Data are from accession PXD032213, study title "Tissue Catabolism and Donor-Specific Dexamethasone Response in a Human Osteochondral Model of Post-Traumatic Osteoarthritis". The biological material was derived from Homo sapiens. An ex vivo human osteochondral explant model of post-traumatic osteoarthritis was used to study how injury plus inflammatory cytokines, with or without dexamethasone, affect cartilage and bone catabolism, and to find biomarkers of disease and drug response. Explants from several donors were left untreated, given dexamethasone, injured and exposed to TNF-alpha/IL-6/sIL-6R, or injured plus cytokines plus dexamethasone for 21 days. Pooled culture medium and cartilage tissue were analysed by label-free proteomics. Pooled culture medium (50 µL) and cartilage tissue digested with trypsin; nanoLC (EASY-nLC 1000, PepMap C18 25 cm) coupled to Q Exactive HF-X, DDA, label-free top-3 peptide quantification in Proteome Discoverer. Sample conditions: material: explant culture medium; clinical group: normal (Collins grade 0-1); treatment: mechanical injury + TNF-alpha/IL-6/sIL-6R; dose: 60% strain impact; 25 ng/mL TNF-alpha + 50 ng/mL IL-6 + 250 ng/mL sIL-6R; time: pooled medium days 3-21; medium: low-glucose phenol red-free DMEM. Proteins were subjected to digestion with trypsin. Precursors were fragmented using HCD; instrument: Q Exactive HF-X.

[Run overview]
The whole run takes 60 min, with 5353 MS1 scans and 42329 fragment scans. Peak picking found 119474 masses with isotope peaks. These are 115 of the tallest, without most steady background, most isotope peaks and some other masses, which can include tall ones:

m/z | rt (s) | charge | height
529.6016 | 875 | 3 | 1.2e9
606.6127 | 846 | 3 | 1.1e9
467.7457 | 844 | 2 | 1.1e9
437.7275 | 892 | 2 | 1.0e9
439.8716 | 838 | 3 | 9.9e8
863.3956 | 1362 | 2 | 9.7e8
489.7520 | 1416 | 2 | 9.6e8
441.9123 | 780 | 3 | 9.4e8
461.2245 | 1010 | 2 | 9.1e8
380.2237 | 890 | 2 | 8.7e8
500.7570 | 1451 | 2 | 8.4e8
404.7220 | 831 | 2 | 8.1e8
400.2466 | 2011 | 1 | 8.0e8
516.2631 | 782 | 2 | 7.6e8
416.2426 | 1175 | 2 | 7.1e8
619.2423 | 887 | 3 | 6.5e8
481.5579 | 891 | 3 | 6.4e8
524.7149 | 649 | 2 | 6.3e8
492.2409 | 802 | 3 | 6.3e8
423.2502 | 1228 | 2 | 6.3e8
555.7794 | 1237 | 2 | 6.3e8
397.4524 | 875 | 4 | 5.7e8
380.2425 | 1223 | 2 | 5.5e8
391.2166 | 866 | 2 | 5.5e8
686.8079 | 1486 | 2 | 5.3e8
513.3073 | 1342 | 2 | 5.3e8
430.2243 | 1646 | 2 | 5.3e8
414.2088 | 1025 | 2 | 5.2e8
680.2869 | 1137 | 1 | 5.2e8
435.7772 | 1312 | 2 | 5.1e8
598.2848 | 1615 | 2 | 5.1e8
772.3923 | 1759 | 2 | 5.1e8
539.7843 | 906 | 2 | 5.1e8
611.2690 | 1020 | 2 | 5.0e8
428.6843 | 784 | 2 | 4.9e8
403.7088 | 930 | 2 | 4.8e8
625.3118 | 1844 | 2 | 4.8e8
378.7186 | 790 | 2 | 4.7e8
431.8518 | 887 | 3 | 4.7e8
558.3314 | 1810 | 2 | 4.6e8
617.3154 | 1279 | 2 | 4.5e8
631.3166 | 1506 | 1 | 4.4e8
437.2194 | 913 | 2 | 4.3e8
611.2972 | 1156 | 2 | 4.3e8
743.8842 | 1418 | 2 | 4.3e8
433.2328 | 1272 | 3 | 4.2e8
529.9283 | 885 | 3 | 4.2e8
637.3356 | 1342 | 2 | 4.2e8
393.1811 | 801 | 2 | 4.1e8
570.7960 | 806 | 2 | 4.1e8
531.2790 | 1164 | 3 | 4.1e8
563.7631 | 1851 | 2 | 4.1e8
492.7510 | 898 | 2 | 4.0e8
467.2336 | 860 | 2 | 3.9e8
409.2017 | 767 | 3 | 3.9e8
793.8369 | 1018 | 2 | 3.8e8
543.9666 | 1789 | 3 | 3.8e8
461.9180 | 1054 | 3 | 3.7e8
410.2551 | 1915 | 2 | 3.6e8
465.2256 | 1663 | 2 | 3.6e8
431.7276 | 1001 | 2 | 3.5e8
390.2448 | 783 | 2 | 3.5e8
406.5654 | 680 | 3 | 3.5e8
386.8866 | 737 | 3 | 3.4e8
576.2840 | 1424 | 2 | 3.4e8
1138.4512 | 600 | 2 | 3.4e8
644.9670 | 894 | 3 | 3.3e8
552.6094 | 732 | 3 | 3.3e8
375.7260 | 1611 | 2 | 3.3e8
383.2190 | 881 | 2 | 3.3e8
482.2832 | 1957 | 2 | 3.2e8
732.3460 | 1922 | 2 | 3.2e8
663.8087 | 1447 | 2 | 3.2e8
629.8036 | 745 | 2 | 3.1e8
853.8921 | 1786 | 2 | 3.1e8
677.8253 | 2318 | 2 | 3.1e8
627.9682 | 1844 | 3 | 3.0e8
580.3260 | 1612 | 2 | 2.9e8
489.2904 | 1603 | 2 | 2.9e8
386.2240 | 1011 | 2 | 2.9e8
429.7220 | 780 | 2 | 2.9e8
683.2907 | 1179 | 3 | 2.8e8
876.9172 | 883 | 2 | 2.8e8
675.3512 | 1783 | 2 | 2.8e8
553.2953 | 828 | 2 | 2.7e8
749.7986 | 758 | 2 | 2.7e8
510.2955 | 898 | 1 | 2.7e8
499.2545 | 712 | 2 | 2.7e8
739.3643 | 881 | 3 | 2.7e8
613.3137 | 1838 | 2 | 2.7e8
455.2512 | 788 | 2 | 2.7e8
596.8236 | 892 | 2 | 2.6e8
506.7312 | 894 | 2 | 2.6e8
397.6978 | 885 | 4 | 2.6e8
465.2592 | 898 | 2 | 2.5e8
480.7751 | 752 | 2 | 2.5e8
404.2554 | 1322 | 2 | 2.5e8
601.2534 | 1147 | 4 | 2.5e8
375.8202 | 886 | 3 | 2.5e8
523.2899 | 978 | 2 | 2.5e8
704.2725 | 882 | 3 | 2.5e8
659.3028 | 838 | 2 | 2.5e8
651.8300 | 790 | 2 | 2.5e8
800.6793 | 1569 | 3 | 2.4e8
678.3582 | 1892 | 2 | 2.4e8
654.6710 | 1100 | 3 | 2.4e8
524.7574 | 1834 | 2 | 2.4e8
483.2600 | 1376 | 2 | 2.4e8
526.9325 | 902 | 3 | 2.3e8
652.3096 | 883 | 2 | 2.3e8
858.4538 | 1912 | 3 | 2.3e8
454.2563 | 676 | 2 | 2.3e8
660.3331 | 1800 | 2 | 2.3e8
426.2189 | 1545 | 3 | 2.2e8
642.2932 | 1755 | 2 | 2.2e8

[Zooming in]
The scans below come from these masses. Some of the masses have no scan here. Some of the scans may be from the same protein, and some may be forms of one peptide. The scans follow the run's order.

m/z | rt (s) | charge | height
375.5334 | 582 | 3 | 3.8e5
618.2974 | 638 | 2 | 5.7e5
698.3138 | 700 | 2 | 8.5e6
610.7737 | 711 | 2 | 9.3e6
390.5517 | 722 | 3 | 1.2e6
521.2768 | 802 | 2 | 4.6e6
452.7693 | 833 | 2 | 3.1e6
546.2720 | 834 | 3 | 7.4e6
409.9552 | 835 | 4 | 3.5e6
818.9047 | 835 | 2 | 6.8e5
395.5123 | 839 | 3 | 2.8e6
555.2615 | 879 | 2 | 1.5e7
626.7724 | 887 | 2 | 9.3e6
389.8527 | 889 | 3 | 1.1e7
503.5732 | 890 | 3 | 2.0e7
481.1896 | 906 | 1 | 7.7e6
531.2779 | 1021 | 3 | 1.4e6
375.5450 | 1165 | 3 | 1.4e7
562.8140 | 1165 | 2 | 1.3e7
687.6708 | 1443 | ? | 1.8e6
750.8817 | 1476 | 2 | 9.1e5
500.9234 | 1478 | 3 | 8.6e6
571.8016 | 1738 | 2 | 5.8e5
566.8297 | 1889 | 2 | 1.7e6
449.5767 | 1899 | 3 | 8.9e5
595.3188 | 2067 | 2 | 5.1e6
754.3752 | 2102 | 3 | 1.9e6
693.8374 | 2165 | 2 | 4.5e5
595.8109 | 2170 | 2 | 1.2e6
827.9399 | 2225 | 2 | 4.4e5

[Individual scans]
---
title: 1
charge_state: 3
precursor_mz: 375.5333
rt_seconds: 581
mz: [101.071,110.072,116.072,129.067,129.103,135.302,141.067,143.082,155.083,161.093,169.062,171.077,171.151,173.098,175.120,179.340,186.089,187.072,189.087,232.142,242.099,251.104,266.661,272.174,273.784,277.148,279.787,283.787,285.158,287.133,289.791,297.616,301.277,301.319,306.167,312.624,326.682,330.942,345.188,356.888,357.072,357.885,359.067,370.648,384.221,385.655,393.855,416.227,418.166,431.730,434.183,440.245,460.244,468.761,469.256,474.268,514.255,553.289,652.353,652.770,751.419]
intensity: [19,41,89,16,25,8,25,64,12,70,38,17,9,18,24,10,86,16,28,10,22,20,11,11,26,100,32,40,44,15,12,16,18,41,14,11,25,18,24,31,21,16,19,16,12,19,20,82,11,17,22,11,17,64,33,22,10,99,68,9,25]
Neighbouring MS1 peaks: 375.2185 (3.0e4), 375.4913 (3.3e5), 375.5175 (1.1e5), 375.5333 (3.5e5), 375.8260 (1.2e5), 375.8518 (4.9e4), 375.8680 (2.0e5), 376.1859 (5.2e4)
Possible peptides:
- STGQVVHGSPR | high, 99%
From: Cartilage intermediate layer protein 1 (CILP, O75339)
Fragment annotation: 101.071: Q immonium, 110.072: H immonium, 161.093: a2, 171.077: b2-H2O, 175.120: y1, 189.087: b2, 272.174: y2, 277.148: y5^2+, 285.158: internal-GQV, 326.682: y6^2+, 416.227: y4, 431.730: y8-NH3^2+, 440.245: y8^2+, 460.244: y9-NH3^2+, 468.761: y9^2+, 553.289: y5, 652.353: y6, 751.419: y7

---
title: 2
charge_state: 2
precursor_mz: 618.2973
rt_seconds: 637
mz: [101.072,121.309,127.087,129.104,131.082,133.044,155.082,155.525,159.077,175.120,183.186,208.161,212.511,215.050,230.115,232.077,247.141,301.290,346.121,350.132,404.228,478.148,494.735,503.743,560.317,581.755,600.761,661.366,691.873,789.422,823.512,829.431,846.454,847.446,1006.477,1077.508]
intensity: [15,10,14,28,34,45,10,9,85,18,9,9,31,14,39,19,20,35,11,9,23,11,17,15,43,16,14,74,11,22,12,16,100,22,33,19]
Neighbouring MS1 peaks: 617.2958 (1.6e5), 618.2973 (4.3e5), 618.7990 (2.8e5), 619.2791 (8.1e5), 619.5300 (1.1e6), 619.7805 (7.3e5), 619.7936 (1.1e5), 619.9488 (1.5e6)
Possible peptides:
- SAAC[Carbamidomethyl]GQTGVQTR | high, 99%
From: Cartilage intermediate layer protein 1 (CILP, O75339)
Fragment annotation: 101.072: Q immonium, 131.082: a2, 133.044: C(cam) immonium, 159.077: b2, 175.120: y1, 230.115: b3, 232.077: internal-AC[Carbamidomethyl], 346.121: internal-C[Carbamidomethyl]GQ, 404.228: y3, 494.735: y9-H2O^2+, 503.743: y9^2+, 560.317: y5, 661.366: y6, 789.422: y7, 829.431: y8-NH3, 846.454: y8, 1006.477: y9, 1077.508: y10

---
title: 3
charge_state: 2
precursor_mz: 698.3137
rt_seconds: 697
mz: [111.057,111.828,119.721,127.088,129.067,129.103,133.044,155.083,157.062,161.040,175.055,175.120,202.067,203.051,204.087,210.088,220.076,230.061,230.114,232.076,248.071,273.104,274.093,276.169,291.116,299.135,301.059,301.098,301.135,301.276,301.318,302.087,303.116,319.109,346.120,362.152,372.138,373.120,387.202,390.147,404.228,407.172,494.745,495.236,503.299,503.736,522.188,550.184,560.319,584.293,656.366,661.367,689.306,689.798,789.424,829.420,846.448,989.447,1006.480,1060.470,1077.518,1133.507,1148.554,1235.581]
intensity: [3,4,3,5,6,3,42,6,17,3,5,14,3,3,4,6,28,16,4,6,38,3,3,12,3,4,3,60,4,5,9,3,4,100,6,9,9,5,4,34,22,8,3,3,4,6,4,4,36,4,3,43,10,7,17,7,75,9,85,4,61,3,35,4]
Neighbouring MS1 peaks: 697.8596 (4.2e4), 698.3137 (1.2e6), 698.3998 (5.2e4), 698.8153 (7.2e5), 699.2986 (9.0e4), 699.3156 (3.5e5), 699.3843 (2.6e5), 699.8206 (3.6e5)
Against scan 2, the neutral mass is about 160.03 Da heavier. Recurring here: scan 2's y1, y3, y5, y6, y7, y8, y9 and y10. Shifted by that mass: that scan's b2 to 319.109 (b3 here), b3 to 390.147 (b4 here).
Possible peptides:
- C[Carbamidomethyl]SAAC[Carbamidomethyl]GQTGVQTR | high, 99%
From: Cartilage intermediate layer protein 1 (CILP, O75339)
Fragment annotation: 133.044: a1, 175.120: y1, 220.076: a2, 230.061: b2-H2O, 230.114: internal-QT, 232.076: internal-AC[Carbamidomethyl], 248.071: b2, 276.169: y2, 291.116: a3, 301.098: b3-H2O, 303.116: internal-AAC[Carbamidomethyl], 319.109: b3, 346.120: internal-C[Carbamidomethyl]GQ, 362.152: a4, 372.138: b4-H2O, 387.202: y3-NH3, 390.147: b4, 404.228: y3, 503.299: y4, 550.184: b5, 560.319: y5, 661.367: y6, 689.306: prec-H2O^2+, 689.798: prec-NH3^2+, 789.424: y7, 829.420: y8-NH3, 846.448: y8, 989.447: y9-NH3, 1006.480: y9, 1077.518: y10, 1148.554: y11, 1235.581: y12

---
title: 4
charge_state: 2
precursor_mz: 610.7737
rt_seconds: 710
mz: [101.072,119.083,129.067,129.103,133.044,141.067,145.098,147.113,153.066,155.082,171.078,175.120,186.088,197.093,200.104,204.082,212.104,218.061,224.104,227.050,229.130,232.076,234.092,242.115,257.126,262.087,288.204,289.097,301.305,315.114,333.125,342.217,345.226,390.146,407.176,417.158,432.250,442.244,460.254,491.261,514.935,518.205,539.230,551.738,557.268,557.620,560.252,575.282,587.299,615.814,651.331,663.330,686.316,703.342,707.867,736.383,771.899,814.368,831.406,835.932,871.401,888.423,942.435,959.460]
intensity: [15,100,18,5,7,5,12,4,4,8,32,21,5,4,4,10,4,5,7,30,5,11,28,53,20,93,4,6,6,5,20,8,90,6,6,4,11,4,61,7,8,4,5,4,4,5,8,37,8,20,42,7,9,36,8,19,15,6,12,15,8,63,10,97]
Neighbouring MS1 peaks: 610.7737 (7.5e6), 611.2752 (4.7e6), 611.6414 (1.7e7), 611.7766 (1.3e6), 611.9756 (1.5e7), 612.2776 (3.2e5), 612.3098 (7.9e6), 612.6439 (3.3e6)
Possible peptides:
- TC[Carbamidomethyl]AGQQDN[Deamidated]GIR | high, 99%
From: Cartilage intermediate layer protein 1 (CILP, O75339)
Fragment annotation: 101.072: Q immonium, 129.067: internal-AG, 133.044: C(cam) immonium, 175.120: y1, 186.088: internal-GQ, 204.082: internal-C[Carbamidomethyl]A-CO, 229.130: internal-QQ-CO, 232.076: internal-C[Carbamidomethyl]A, 234.092: a2, 257.126: internal-QQ, 262.087: b2, 288.204: y2, 289.097: internal-C[Carbamidomethyl]AG, 315.114: b3-H2O, 333.125: b3, 345.226: y3, 390.146: b4, 417.158: internal-C[Carbamidomethyl]AGQ, 442.244: y4-H2O, 460.254: y4, 518.205: b5, 551.738: y10-NH3^2+, 557.268: y5-H2O, 560.252: y10^2+, 575.282: y5, 686.316: y6-NH3, 703.342: y6, 814.368: y7-NH3, 831.406: y7, 871.401: y8-NH3, 888.423: y8, 942.435: y9-NH3, 959.460: y9

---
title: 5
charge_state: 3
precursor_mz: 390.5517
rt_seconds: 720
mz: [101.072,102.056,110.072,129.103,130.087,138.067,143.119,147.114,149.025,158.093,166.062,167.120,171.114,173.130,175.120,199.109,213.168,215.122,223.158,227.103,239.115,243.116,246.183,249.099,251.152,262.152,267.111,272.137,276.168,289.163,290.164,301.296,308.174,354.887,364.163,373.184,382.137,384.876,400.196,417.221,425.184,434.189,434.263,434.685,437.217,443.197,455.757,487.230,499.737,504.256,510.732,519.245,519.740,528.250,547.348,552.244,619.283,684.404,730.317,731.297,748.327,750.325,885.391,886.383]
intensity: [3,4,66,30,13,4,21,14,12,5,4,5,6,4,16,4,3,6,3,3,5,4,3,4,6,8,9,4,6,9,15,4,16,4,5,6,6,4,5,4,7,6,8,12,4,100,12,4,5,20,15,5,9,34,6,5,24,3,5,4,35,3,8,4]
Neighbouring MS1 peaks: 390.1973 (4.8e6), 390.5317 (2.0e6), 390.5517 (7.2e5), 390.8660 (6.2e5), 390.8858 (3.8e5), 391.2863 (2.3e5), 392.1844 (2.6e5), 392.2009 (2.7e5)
Possible peptides:
- KMPEHISTVK | fairly high, 90%
From: Cartilage intermediate layer protein 1 (CILP, O75339)
Fragment annotation: 102.056: E immonium, 110.072: H immonium, 129.103: y1-H2O, 130.087: y1-NH3, 147.114: y1, 243.116: b2-NH3, 246.183: y2, 384.876: prec-NH3^3+, 434.263: y4, 455.757: y8^2+, 547.348: y5, 684.404: y6

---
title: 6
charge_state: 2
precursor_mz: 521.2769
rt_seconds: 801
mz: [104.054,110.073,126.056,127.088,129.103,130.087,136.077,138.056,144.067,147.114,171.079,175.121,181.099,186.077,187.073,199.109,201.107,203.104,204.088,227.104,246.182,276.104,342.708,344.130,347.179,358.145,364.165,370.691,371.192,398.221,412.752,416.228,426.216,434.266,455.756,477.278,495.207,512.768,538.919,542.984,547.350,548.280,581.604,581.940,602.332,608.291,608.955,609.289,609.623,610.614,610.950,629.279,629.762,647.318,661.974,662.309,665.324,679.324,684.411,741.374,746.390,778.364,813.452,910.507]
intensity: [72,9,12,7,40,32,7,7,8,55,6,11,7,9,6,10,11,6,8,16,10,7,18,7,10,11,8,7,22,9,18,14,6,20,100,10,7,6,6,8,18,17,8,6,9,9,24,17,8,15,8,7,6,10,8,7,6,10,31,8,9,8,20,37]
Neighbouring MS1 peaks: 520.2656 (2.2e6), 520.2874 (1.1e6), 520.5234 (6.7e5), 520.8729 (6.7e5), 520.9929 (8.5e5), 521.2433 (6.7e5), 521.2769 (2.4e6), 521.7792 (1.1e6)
Compared with scan 5, this peptide measures about 128.09 Da lighter. Recurring here: scan 5's y1, y2, y4, y5, y6 and y8^2+.
Possible peptides:
- MPEHISTVK | high, 99%
From: Cartilage intermediate layer protein 1 (CILP, O75339)
Fragment annotation: 104.054: M immonium, 110.073: H immonium, 129.103: y1-H2O, 130.087: y1-NH3, 147.114: y1, 199.109: internal-PE-CO, 201.107: a2, 227.104: internal-PE, 246.182: y2, 342.708: y6^2+, 358.145: b3, 364.165: internal-PEH, 398.221: y7-H2O^2+, 434.266: y4, 455.756: y8^2+, 495.207: b4, 512.768: prec-NH3^2+, 547.350: y5, 608.291: b5, 684.411: y6, 778.364: b7-H2O, 813.452: y7, 910.507: y8

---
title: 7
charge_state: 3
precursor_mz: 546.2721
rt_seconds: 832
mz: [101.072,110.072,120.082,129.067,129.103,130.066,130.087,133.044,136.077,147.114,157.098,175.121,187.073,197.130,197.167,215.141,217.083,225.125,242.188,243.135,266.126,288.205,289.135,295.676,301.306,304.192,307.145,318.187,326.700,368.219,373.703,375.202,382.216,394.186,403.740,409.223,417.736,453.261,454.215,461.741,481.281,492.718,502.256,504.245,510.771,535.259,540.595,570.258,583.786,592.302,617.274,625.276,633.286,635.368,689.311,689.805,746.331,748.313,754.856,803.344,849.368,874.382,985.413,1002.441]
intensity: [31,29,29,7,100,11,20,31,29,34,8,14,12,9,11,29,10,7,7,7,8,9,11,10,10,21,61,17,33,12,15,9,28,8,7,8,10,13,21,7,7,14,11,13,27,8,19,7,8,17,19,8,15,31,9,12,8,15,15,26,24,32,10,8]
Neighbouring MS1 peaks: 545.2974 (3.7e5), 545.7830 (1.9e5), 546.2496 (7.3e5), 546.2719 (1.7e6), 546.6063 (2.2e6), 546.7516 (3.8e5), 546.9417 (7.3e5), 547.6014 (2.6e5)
Possible peptides:
- KLQQHQAGEYFC[Carbamidomethyl]K | high, 99%
From: Cartilage intermediate layer protein 1 (CILP, O75339)
Fragment annotation: 101.072: Q immonium, 110.072: H immonium, 120.082: F immonium, 129.067: internal-AG, 129.103: y1-H2O, 130.087: y1-NH3, 133.044: C(cam) immonium, 136.077: Y immonium, 147.114: y1, 187.073: internal-GE, 242.188: b2, 266.126: internal-QH, 289.135: y2-H2O, 307.145: y2, 318.187: b5^2+, 373.703: b6-NH3^2+, 382.216: b6^2+, 394.186: internal-QQH, 409.223: b7-NH3^2+, 417.736: b7^2+, 454.215: y3, 481.281: b4-NH3, 492.718: y8-H2O^2+, 502.256: b9-NH3^2+, 510.771: b9^2+, 540.595: prec-NH3^3+, 570.258: y9^2+, 583.786: b10-NH3^2+, 592.302: b10^2+, 617.274: y4, 625.276: y10-H2O^2+, 635.368: b5, 689.311: y11-H2O^2+, 689.805: y11-NH3^2+, 754.856: y12^2+, 803.344: y6, 874.382: y7, 985.413: y8-NH3, 1002.441: y8

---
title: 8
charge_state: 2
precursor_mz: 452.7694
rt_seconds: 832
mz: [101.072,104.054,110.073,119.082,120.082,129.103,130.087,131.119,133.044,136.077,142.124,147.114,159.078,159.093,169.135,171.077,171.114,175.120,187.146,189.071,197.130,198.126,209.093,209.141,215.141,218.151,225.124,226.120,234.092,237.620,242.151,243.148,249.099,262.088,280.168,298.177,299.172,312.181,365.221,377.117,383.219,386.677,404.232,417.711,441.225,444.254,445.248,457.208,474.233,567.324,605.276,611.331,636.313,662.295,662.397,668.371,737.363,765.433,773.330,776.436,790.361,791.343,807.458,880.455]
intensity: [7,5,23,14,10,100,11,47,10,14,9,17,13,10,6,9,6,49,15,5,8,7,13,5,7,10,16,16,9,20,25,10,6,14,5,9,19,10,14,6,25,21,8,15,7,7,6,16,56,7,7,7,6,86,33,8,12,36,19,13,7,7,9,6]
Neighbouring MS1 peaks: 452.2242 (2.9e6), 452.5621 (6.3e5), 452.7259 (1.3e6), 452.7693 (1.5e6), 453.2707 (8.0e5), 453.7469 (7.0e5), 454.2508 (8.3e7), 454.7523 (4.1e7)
Possible peptides:
- KNPSIFAK | medium, 75%
- none of these | very low, 25%
From: Cartilage intermediate layer protein 1 (CILP, O75339), if the peptide is right
Fragment annotation: 120.082: F immonium, 129.103: y1-H2O, 130.087: y1-NH3, 147.114: y1, 218.151: y2, 226.120: b2-NH3, 243.148: b2, 365.221: y3, 444.254: prec-NH3^2+, 662.397: y6, 776.436: y7

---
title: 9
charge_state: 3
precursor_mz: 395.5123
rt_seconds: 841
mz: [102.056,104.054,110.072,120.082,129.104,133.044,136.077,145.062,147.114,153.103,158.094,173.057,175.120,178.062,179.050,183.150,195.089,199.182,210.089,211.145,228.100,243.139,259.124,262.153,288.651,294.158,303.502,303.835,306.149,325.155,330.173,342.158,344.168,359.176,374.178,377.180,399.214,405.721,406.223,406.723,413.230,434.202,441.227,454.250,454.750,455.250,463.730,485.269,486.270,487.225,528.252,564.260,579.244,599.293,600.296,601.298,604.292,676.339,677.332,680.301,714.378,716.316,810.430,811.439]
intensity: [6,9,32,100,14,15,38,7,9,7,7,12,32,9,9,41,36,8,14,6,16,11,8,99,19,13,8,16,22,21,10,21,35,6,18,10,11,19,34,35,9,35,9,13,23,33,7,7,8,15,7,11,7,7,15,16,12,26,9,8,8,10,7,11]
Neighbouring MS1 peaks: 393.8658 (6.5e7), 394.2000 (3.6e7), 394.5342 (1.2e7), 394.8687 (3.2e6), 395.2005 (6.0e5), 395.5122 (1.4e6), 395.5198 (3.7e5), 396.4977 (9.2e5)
Possible peptides:
- FGHVYM[Oxidation]GN[Deamidated]SR | high, 99%
From: Cartilage intermediate layer protein 1 (CILP, O75339)
Fragment annotation: 104.054: M immonium, 110.072: H immonium, 120.082: F immonium, 136.077: Y immonium, 158.094: y1-NH3, 175.120: y1, 262.153: y2, 294.158: internal-GHV, 342.158: b3, 374.178: prec-CH4SO^3+, 377.180: y3, 413.230: a4, 434.202: y4, 441.227: b4, 604.292: b5, 680.301: y6-CH4SO

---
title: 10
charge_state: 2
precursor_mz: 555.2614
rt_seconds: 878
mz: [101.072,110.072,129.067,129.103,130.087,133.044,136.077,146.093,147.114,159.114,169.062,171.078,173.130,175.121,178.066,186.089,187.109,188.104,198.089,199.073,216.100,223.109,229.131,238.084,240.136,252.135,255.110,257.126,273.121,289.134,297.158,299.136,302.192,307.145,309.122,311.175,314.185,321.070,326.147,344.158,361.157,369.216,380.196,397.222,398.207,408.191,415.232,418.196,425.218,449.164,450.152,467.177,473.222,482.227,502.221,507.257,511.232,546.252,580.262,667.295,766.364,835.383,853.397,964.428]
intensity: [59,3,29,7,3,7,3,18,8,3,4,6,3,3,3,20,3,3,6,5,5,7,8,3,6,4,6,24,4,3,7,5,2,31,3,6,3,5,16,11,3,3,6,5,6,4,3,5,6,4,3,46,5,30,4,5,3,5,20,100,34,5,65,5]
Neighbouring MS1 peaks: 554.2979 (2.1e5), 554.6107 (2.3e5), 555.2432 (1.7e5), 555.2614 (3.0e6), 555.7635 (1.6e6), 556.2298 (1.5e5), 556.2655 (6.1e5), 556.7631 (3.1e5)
Possible peptides:
- AGQSVSLC[Carbamidomethyl]C[Carbamidomethyl]K | high, 99%
From: Cartilage intermediate layer protein 1 (CILP, O75339)
Fragment annotation: 101.072: a2, 129.067: b2, 129.103: y1-H2O, 130.087: y1-NH3, 133.044: C(cam) immonium, 147.114: y1, 159.114: internal-SV-CO, 186.089: internal-GQ, 187.109: internal-SV, 188.104: internal-QS-CO, 198.089: internal-QS-H2O, 216.100: internal-QS, 229.131: a3, 255.110: internal-GQS-H2O, 257.126: b3, 273.121: internal-GQS, 289.134: y2-H2O, 307.145: y2, 321.070: internal-C[Carbamidomethyl]C[Carbamidomethyl], 326.147: b4-H2O, 344.158: b4, 361.157: internal-SLC[Carbamidomethyl], 418.196: y7-H2O^2+, 425.218: b5-H2O, 449.164: y3-H2O, 450.152: y3-NH3, 467.177: y3, 482.227: y8-H2O^2+, 511.232: y9-NH3^2+, 546.252: prec-H2O^2+, 580.262: y4, 667.295: y5, 766.364: y6, 835.383: y7-H2O, 853.397: y7, 964.428: y8-NH3

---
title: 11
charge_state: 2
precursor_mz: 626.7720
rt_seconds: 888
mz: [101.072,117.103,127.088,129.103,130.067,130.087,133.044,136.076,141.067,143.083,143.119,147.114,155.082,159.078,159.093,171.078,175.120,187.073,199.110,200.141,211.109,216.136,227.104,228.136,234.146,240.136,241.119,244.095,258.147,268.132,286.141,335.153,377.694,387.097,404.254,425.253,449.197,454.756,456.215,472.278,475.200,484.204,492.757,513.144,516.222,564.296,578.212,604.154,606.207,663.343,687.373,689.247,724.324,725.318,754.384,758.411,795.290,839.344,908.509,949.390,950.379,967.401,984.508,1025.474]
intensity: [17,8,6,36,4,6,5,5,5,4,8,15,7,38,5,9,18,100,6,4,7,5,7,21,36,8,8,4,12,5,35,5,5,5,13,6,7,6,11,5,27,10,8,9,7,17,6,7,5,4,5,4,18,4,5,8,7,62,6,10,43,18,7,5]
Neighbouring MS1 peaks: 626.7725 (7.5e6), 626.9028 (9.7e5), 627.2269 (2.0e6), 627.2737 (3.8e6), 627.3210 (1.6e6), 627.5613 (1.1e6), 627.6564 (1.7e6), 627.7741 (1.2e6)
Possible peptides:
- DAVQN[Deamidated]C[Carbamidomethyl]C[Carbamidomethyl]GISK | high, 99%
From: Cartilage intermediate layer protein 1 (CILP, O75339)
Fragment annotation: 101.072: Q immonium, 129.103: y1-H2O, 130.087: y1-NH3, 133.044: C(cam) immonium, 147.114: y1, 159.078: a2, 187.073: b2, 200.141: internal-VQ-CO, 216.136: y2-H2O, 228.136: internal-VQ, 234.146: y2, 244.095: internal-QN[Deamidated], 258.147: a3, 268.132: b3-H2O, 286.141: b3, 404.254: y4, 475.200: y8-H2O^2+, 484.204: y8^2+, 724.324: y6, 839.344: y7, 949.390: y8-H2O, 950.379: y8-NH3, 967.401: y8

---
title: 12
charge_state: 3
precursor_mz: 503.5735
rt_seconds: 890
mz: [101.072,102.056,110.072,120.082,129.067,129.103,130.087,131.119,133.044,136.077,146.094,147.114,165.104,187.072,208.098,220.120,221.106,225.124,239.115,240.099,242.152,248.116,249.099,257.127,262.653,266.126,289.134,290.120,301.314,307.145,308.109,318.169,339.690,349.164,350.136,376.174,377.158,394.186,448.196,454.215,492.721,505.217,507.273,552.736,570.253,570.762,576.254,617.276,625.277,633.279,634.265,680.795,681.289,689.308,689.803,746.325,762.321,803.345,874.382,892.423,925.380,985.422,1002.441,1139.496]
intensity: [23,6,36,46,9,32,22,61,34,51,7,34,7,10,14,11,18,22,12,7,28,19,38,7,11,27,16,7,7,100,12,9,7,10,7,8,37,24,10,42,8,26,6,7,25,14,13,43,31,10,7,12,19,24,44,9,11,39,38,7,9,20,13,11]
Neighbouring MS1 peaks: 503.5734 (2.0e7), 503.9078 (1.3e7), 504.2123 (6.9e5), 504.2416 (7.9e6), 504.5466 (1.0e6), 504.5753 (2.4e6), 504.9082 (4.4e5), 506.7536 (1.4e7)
Against scan 7, the neutral mass is about 128.10 Da lighter. The peaks in common include scan 7's y1, y2, y3, y4, y6, y7, y8 and y9^2+. Moved by the same mass, divided by the ion's charge: that scan's b5 to 507.273 (b4 here), b6^2+ to 318.169 (b5^2+ here).
Possible peptides:
- LQQHQAGEYFC[Carbamidomethyl]K | high, 99%
From: Cartilage intermediate layer protein 1 (CILP, O75339)
Fragment annotation: 101.072: Q immonium, 102.056: E immonium, 110.072: H immonium, 120.082: F immonium, 129.067: internal-AG, 129.103: y1-H2O, 130.087: y1-NH3, 133.044: C(cam) immonium, 136.077: Y immonium, 147.114: y1, 187.072: internal-GE, 225.124: b2-NH3, 242.152: b2, 257.127: internal-QQ, 266.126: internal-QH, 289.134: y2-H2O, 290.120: y2-NH3, 307.145: y2, 308.109: internal-FC[Carbamidomethyl], 318.169: b5^2+, 350.136: internal-GEY, 394.186: internal-QQH, 454.215: y3, 492.721: y8-H2O^2+, 507.273: b4, 570.253: y9^2+, 617.276: y4, 625.277: y10-H2O^2+, 689.308: y11-H2O^2+, 689.803: y11-NH3^2+, 746.325: y5, 803.345: y6, 874.382: y7, 985.422: y8-NH3, 1002.441: y8, 1139.496: y9

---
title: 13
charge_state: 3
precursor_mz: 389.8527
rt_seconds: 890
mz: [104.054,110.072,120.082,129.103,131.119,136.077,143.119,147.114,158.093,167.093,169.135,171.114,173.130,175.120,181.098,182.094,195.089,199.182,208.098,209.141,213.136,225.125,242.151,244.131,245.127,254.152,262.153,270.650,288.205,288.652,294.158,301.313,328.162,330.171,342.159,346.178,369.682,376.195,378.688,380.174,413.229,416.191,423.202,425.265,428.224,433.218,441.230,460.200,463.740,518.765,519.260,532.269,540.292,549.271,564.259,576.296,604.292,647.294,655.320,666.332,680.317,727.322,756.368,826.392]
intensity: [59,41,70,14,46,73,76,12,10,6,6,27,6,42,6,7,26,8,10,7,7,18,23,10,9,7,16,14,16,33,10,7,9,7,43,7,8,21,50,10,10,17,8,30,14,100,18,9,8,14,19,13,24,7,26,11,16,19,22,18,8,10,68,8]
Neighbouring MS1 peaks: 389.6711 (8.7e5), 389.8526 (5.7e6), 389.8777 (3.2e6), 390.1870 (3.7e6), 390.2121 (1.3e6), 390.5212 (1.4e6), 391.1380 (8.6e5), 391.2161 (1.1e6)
Relative to scan 9, the neutral mass is about 16.98 Da lighter. The peaks in common include scan 9's b3, b4, b5, y1 and y2.
Possible peptides:
- FGHVYMGNSR | high, 99%
From: Cartilage intermediate layer protein 1 (CILP, O75339)
Fragment annotation: 104.054: M immonium, 110.072: H immonium, 120.082: F immonium, 136.077: Y immonium, 158.093: y1-NH3, 167.093: internal-GH-CO, 175.120: y1, 195.089: internal-GH, 245.127: y2-NH3, 262.153: y2, 294.158: internal-GHV, 342.159: b3, 376.195: y3, 413.229: a4, 416.191: y4-NH3, 433.218: y4, 441.230: b4, 564.259: y5, 576.296: a5, 604.292: b5, 727.322: y6, 826.392: y7

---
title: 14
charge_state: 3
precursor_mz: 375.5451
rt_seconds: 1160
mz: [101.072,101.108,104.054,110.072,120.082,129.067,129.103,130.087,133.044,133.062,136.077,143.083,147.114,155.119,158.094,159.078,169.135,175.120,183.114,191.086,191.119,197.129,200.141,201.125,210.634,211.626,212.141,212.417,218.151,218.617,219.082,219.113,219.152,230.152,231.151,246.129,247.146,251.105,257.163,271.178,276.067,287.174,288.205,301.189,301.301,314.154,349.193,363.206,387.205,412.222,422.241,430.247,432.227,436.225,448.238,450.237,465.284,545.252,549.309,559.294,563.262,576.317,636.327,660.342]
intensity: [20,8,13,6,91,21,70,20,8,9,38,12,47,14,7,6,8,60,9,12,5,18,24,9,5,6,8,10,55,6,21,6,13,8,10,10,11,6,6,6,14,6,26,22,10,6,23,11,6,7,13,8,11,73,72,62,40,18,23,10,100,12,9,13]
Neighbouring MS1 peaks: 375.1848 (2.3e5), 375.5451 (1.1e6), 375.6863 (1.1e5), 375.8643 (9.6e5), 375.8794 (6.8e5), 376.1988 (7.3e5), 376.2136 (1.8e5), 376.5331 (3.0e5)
Possible peptides:
- KTAFQISMAK | high, 99%
From: Cartilage intermediate layer protein 1 (CILP, O75339)
Fragment annotation: 101.072: Q immonium, 101.108: a1, 104.054: M immonium, 120.082: F immonium, 129.103: y1-H2O, 130.087: y1-NH3, 147.114: y1, 200.141: y2-H2O, 201.125: y2-NH3, 212.141: b2-H2O, 218.151: y2, 218.617: y4^2+, 230.152: b2, 301.189: b3, 349.193: y3, 430.247: b4-H2O, 436.225: y4, 448.238: y8^2+, 549.309: y5, 559.294: b5-NH3, 576.317: b5, 660.342: y6-NH3

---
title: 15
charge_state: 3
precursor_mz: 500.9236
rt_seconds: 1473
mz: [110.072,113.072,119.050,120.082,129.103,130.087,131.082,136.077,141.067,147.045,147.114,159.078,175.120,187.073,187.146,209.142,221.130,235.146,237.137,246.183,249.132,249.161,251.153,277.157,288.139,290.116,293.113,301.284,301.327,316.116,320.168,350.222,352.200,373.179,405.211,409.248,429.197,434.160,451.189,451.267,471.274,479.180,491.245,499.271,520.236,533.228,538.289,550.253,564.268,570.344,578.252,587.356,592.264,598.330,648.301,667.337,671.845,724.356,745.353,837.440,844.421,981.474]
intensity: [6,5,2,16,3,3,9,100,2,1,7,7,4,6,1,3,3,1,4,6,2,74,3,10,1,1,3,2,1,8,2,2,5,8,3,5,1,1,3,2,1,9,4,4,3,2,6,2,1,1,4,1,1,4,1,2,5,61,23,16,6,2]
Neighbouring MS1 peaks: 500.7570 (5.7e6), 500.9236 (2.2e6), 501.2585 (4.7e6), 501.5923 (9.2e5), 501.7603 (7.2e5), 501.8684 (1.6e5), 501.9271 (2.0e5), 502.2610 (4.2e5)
Possible peptides:
- GTFTLHVPQDTER | high, 99%
From: Cartilage intermediate layer protein 1 (CILP, O75339)
Fragment annotation: 110.072: H immonium, 120.082: F immonium, 131.082: a2, 141.067: b2-H2O, 159.078: b2, 175.120: y1, 288.139: b3-H2O, 320.168: b6-H2O^2+, 350.222: internal-LHV, 352.200: internal-TLH, 373.179: y6^2+, 405.211: y3, 451.267: internal-TLHV, 491.245: y8^2+, 499.271: internal-FTLH, 520.236: y4, 648.301: y5, 671.845: y11^2+, 745.353: y6, 844.421: y7, 981.474: y8
Another precursor seems to contribute: YLGEEYVK, charge 2, m/z 500.76; its peaks: 147.114: y1, 246.183: y2, 277.157: b2, 409.248: y3, 538.289: y4, 592.264: b5, 667.337: y5, 724.356: y6, 837.440: y7

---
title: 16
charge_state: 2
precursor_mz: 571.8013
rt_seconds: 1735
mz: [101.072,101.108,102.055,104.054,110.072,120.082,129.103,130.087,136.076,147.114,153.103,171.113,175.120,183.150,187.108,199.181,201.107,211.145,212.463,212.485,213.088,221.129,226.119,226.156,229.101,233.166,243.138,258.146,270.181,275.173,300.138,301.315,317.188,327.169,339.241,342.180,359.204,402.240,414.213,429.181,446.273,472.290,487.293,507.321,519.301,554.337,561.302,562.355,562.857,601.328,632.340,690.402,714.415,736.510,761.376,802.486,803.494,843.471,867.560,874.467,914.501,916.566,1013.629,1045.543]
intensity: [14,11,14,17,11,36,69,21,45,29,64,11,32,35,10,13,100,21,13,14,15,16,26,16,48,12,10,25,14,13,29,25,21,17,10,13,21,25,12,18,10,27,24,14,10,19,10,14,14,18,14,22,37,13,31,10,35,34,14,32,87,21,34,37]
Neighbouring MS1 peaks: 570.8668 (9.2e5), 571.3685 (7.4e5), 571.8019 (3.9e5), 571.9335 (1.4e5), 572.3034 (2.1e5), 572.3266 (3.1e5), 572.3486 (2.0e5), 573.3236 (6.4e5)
Possible peptides:
- PMAELEIPSR | high, 99%
From: Cartilage intermediate layer protein 1 (CILP, O75339)
Fragment annotation: 102.055: E immonium, 104.054: M immonium, 175.120: y1, 201.107: a2, 229.101: b2, 300.138: b3, 342.180: y3-NH3, 359.204: y3, 429.181: b4, 472.290: y4, 601.328: y5, 714.415: y6, 843.471: y7, 914.501: y8, 1045.543: y9

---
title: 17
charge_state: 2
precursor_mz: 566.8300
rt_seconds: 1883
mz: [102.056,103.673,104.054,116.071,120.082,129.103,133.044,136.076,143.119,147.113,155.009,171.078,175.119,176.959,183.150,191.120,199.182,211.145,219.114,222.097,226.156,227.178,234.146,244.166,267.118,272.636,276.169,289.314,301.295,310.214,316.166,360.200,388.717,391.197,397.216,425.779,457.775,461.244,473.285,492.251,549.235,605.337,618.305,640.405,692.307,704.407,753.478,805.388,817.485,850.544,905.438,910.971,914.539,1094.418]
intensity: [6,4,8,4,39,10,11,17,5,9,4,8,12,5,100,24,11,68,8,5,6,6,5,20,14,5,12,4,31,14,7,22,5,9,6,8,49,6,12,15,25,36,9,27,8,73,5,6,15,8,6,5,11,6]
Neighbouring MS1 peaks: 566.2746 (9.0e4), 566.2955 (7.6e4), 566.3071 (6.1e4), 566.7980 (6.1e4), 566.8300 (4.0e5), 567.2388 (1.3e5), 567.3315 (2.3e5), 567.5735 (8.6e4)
Possible peptides:
- FAPIVLTM[Oxidation]PK | high, 99%
From: Cartilage intermediate layer protein 1 (CILP, O75339)
Fragment annotation: 104.054: M immonium, 120.082: F immonium, 129.103: y1-H2O, 147.113: y1, 191.120: a2, 219.114: b2, 226.156: y2-H2O, 244.166: y2, 310.214: internal-PIV, 316.166: b3, 391.197: y3, 425.779: y8-CH4SO^2+, 457.775: y8^2+, 461.244: internal-VLTM[Oxidation], 492.251: y4, 605.337: y5, 640.405: y6-CH4SO, 704.407: y6, 817.485: y7, 850.544: y8-CH4SO, 914.539: y8

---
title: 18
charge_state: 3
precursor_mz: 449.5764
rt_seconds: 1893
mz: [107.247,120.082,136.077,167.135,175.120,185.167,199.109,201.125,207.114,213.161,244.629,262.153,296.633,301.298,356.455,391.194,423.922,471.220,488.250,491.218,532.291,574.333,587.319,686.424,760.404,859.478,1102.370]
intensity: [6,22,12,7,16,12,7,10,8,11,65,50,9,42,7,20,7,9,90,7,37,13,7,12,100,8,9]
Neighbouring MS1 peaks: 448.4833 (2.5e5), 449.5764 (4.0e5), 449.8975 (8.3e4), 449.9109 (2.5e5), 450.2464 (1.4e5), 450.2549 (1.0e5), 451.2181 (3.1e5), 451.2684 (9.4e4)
Possible peptides:
- RLFN[Deamidated]LDVPESR | high, 98%
From: Cartilage intermediate layer protein 1 (CILP, O75339)
Fragment annotation: 120.082: F immonium, 175.120: y1, 244.629: y4^2+, 262.153: y2, 391.194: y3, 471.220: y4-NH3, 488.250: y4, 491.218: internal-FN[Deamidated]LD, 532.291: b4, 587.319: y5, 760.404: b6, 859.478: b7

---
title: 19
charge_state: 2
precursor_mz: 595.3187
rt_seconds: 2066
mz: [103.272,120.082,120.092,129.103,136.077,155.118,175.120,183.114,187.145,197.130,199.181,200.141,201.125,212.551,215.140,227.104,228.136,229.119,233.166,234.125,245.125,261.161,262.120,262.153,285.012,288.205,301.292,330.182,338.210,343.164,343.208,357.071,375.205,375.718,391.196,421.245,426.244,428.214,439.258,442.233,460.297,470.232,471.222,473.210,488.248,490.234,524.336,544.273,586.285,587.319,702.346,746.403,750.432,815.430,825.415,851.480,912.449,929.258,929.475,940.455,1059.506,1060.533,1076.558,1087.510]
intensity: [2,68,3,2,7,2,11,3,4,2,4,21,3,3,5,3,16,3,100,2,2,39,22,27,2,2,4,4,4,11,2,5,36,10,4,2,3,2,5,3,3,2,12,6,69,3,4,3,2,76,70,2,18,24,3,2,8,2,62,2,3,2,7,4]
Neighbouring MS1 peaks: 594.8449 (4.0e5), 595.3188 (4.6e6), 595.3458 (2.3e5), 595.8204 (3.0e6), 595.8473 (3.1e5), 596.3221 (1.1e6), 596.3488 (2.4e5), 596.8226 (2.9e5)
Relative to scan 18, the neutral mass is about 157.08 Da lighter. The peaks in common include scan 18's y1, y2, y3, y4 and y5. Moved by the same mass: that scan's b4 to 375.205 (b3 here).
Possible peptides:
- LFNLDVPESR | high, 99%
From: Cartilage intermediate layer protein 1 (CILP, O75339)
Fragment annotation: 120.082: F immonium, 175.120: y1, 197.130: internal-VP, 200.141: internal-NL-CO, 201.125: internal-LD-CO, 227.104: internal-PE, 228.136: internal-NL, 229.119: internal-LD, 233.166: a2, 234.125: internal-FN-CO, 245.125: y2-NH3, 261.161: b2, 262.120: internal-FN, 262.153: y2, 343.164: y6-NH3^2+, 375.205: b3, 391.196: y3, 442.233: internal-NLDV, 471.222: y4-NH3, 488.248: y4, 490.234: internal-FNLD, 587.319: y5, 702.346: y6, 815.430: y7, 912.449: y8-NH3, 929.475: y8

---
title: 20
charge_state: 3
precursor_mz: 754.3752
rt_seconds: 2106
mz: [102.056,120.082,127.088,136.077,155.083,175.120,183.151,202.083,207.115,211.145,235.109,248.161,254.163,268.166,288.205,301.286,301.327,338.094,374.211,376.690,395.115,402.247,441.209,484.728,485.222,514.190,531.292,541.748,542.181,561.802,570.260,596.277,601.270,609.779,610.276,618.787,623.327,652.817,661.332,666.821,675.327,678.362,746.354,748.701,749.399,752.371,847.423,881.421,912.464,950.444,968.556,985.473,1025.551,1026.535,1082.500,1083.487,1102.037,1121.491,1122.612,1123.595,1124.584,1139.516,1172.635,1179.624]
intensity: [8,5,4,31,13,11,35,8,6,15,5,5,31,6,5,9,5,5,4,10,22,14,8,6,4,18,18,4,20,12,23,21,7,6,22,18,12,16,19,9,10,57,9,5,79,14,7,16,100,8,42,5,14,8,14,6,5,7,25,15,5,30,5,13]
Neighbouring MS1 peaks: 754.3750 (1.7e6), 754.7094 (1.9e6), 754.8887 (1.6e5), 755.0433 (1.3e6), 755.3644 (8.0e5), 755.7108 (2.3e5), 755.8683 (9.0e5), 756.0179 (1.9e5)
Possible peptides:
- PRPNSAEESNGPIYAFENLR | high, 99%
From: Cartilage intermediate layer protein 1 (CILP, O75339)
Fragment annotation: 102.056: E immonium, 120.082: F immonium, 127.088: internal-GP-CO, 136.077: Y immonium, 155.083: internal-GP, 175.120: y1, 183.151: internal-PI-CO, 202.083: internal-NS, 207.115: internal-YA-CO, 211.145: internal-PI, 235.109: internal-YA, 254.163: b2, 268.166: internal-GPI, 288.205: y2, 374.211: internal-PIY, 376.690: b7^2+, 402.247: y3, 441.209: b8^2+, 484.728: b9^2+, 531.292: y4, 541.748: b10^2+, 561.802: y9^2+, 570.260: b11^2+, 609.779: b12-H2O^2+, 610.276: b12-NH3^2+, 618.787: b12^2+, 623.327: b6, 661.332: y5-NH3, 666.821: b13-NH3^2+, 675.327: b13^2+, 678.362: y5, 748.701: prec-NH3^3+, 749.399: y6, 752.371: b7, 881.421: b8, 912.464: y7, 950.444: b9-H2O, 1025.551: y8, 1082.500: b10, 1122.612: y9, 1139.516: b11, 1179.624: y10

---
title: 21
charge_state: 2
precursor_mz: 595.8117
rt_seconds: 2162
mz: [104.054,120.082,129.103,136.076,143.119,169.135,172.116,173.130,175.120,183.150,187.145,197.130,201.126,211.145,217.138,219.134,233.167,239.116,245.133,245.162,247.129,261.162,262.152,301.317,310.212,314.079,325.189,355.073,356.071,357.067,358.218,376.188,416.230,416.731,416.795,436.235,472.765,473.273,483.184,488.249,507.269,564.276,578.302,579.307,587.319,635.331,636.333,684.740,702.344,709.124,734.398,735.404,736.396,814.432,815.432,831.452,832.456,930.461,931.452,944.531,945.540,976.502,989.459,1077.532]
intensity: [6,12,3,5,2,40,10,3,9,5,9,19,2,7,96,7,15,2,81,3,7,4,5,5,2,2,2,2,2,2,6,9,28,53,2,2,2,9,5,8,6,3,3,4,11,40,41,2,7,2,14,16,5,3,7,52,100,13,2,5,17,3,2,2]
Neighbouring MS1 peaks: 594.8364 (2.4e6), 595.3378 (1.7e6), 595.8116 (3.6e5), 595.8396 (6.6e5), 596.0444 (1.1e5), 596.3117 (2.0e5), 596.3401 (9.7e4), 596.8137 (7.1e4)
Against scan 19, this peptide measures about 0.99 Da heavier. Recurring here: that scan's b2, y1, y2, y4, y5, y6 and y7. Shifted by that mass: scan 19's b3 to 376.188, y8 to 930.461.
Possible peptides:
- LFN[Deamidated]LDVPESR | fairly high, 90%
From: Cartilage intermediate layer protein 1 (CILP, O75339)
Fragment annotation: 120.082: F immonium, 175.120: y1, 233.167: a2, 261.162: b2, 262.152: y2, 376.188: b3, 488.249: y4, 587.319: y5, 702.344: y6, 815.432: y7, 930.461: y8, 1077.532: y9

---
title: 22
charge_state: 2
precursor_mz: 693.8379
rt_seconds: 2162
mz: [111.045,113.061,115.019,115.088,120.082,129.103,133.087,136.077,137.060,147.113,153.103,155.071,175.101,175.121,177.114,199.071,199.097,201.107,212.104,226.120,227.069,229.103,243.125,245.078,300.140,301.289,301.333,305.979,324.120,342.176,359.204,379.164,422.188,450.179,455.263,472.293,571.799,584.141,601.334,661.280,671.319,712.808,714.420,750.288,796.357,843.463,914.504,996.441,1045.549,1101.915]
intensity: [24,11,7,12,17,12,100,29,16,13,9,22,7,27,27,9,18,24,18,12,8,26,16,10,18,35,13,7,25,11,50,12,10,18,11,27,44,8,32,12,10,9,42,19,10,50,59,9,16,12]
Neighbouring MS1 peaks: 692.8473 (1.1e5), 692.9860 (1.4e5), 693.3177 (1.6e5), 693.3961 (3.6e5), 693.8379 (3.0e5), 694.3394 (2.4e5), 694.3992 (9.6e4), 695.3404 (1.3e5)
Relative to scan 16, the neutral mass is about 244.07 Da heavier. The peaks in common include that scan's y1, y3, y4, y5, y6, y7, y8 and y9.
Possible peptides:
- EDPMAELEIPSR | high, 99%
From: Cartilage intermediate layer protein 1 (CILP, O75339)
Fragment annotation: 175.121: y1, 227.069: b2-H2O, 245.078: b2, 300.140: internal-PMA, 324.120: b3-H2O, 342.176: y3-NH3, 359.204: y3, 455.263: y4-NH3, 472.293: y4, 571.799: y10^2+, 601.334: y5, 714.420: y6, 843.463: y7, 914.504: y8, 1045.549: y9

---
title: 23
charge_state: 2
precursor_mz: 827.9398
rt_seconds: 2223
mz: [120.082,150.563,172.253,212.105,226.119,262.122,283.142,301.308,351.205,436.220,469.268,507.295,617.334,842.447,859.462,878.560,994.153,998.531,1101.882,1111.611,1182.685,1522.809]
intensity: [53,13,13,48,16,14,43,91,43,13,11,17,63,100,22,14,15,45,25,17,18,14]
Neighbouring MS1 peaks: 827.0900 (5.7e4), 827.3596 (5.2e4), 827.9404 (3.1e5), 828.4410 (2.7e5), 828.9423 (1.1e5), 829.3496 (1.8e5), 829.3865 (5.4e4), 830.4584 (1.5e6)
Possible peptides:
- FNPNAIGVPQPYLN[Ammonia-loss]K | low, 40%
- none of these | low, 60%
From: Cartilage intermediate layer protein 1 (CILP, O75339), if the peptide is right
Fragment annotation: 120.082: F immonium, 212.105: internal-NP, 226.119: y2-H2O, 262.122: b2, 283.142: internal-PNA, 617.334: y5, 842.447: y7, 998.531: y9, 1111.611: y10

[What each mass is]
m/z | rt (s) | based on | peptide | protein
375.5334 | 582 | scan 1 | STGQVVHGSPR | CILP
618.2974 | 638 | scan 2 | SAAC[Carbamidomethyl]GQTGVQTR | CILP
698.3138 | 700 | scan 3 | C[Carbamidomethyl]SAAC[Carbamidomethyl]GQTGVQTR | CILP
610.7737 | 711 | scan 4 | TC[Carbamidomethyl]AGQQDN[Deamidated]GIR | CILP
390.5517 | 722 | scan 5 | KMPEHISTVK | CILP
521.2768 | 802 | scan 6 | MPEHISTVK | CILP
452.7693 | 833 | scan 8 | KNPSIFAK (uncertain) | CILP, if the peptide is right
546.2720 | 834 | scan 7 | KLQQHQAGEYFC[Carbamidomethyl]K | CILP
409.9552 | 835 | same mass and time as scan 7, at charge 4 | KLQQHQAGEYFC[Carbamidomethyl]K | CILP
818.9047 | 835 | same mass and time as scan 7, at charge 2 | KLQQHQAGEYFC[Carbamidomethyl]K | CILP
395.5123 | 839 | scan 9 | FGHVYM[Oxidation]GN[Deamidated]SR | CILP
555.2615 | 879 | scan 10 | AGQSVSLC[Carbamidomethyl]C[Carbamidomethyl]K | CILP
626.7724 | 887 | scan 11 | DAVQN[Deamidated]C[Carbamidomethyl]C[Carbamidomethyl]GISK | CILP
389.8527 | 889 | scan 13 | FGHVYMGNSR | CILP
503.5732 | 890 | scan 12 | LQQHQAGEYFC[Carbamidomethyl]K | CILP
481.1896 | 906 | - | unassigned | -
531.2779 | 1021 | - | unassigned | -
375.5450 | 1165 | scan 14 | KTAFQISMAK | CILP
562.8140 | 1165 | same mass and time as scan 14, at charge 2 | KTAFQISMAK | CILP
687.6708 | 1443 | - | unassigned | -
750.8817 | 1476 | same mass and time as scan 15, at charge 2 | GTFTLHVPQDTER | CILP
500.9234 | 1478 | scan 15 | GTFTLHVPQDTER | CILP
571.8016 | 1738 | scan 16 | PMAELEIPSR | CILP
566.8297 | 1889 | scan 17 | FAPIVLTM[Oxidation]PK | CILP
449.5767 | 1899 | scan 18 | RLFN[Deamidated]LDVPESR | CILP
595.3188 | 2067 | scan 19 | LFNLDVPESR | CILP
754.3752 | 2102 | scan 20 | PRPNSAEESNGPIYAFENLR | CILP
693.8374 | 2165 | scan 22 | EDPMAELEIPSR | CILP
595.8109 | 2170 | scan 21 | LFN[Deamidated]LDVPESR | CILP
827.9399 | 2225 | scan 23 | FNPNAIGVPQPYLN[Ammonia-loss]K (only a guess) | CILP, if the peptide is right

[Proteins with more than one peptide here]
- Scans 1, 2, 3, 4, 5, 6, 7, 9, 10, 11, 12, 13, 14, 15, 16, 17, 18, 19, 20, 21 and 22: 19 peptides of Cartilage intermediate layer protein 1 (CILP, O75339). These scans cover residues 104-114, 161-173, 282-291, 322-331, 365-377, 436-446, 449-459, 507-516, 524-536, 595-606, 688-697, 740-750 and 871-900 of its 1184 residues. Scans 8 and 23 may belong here too.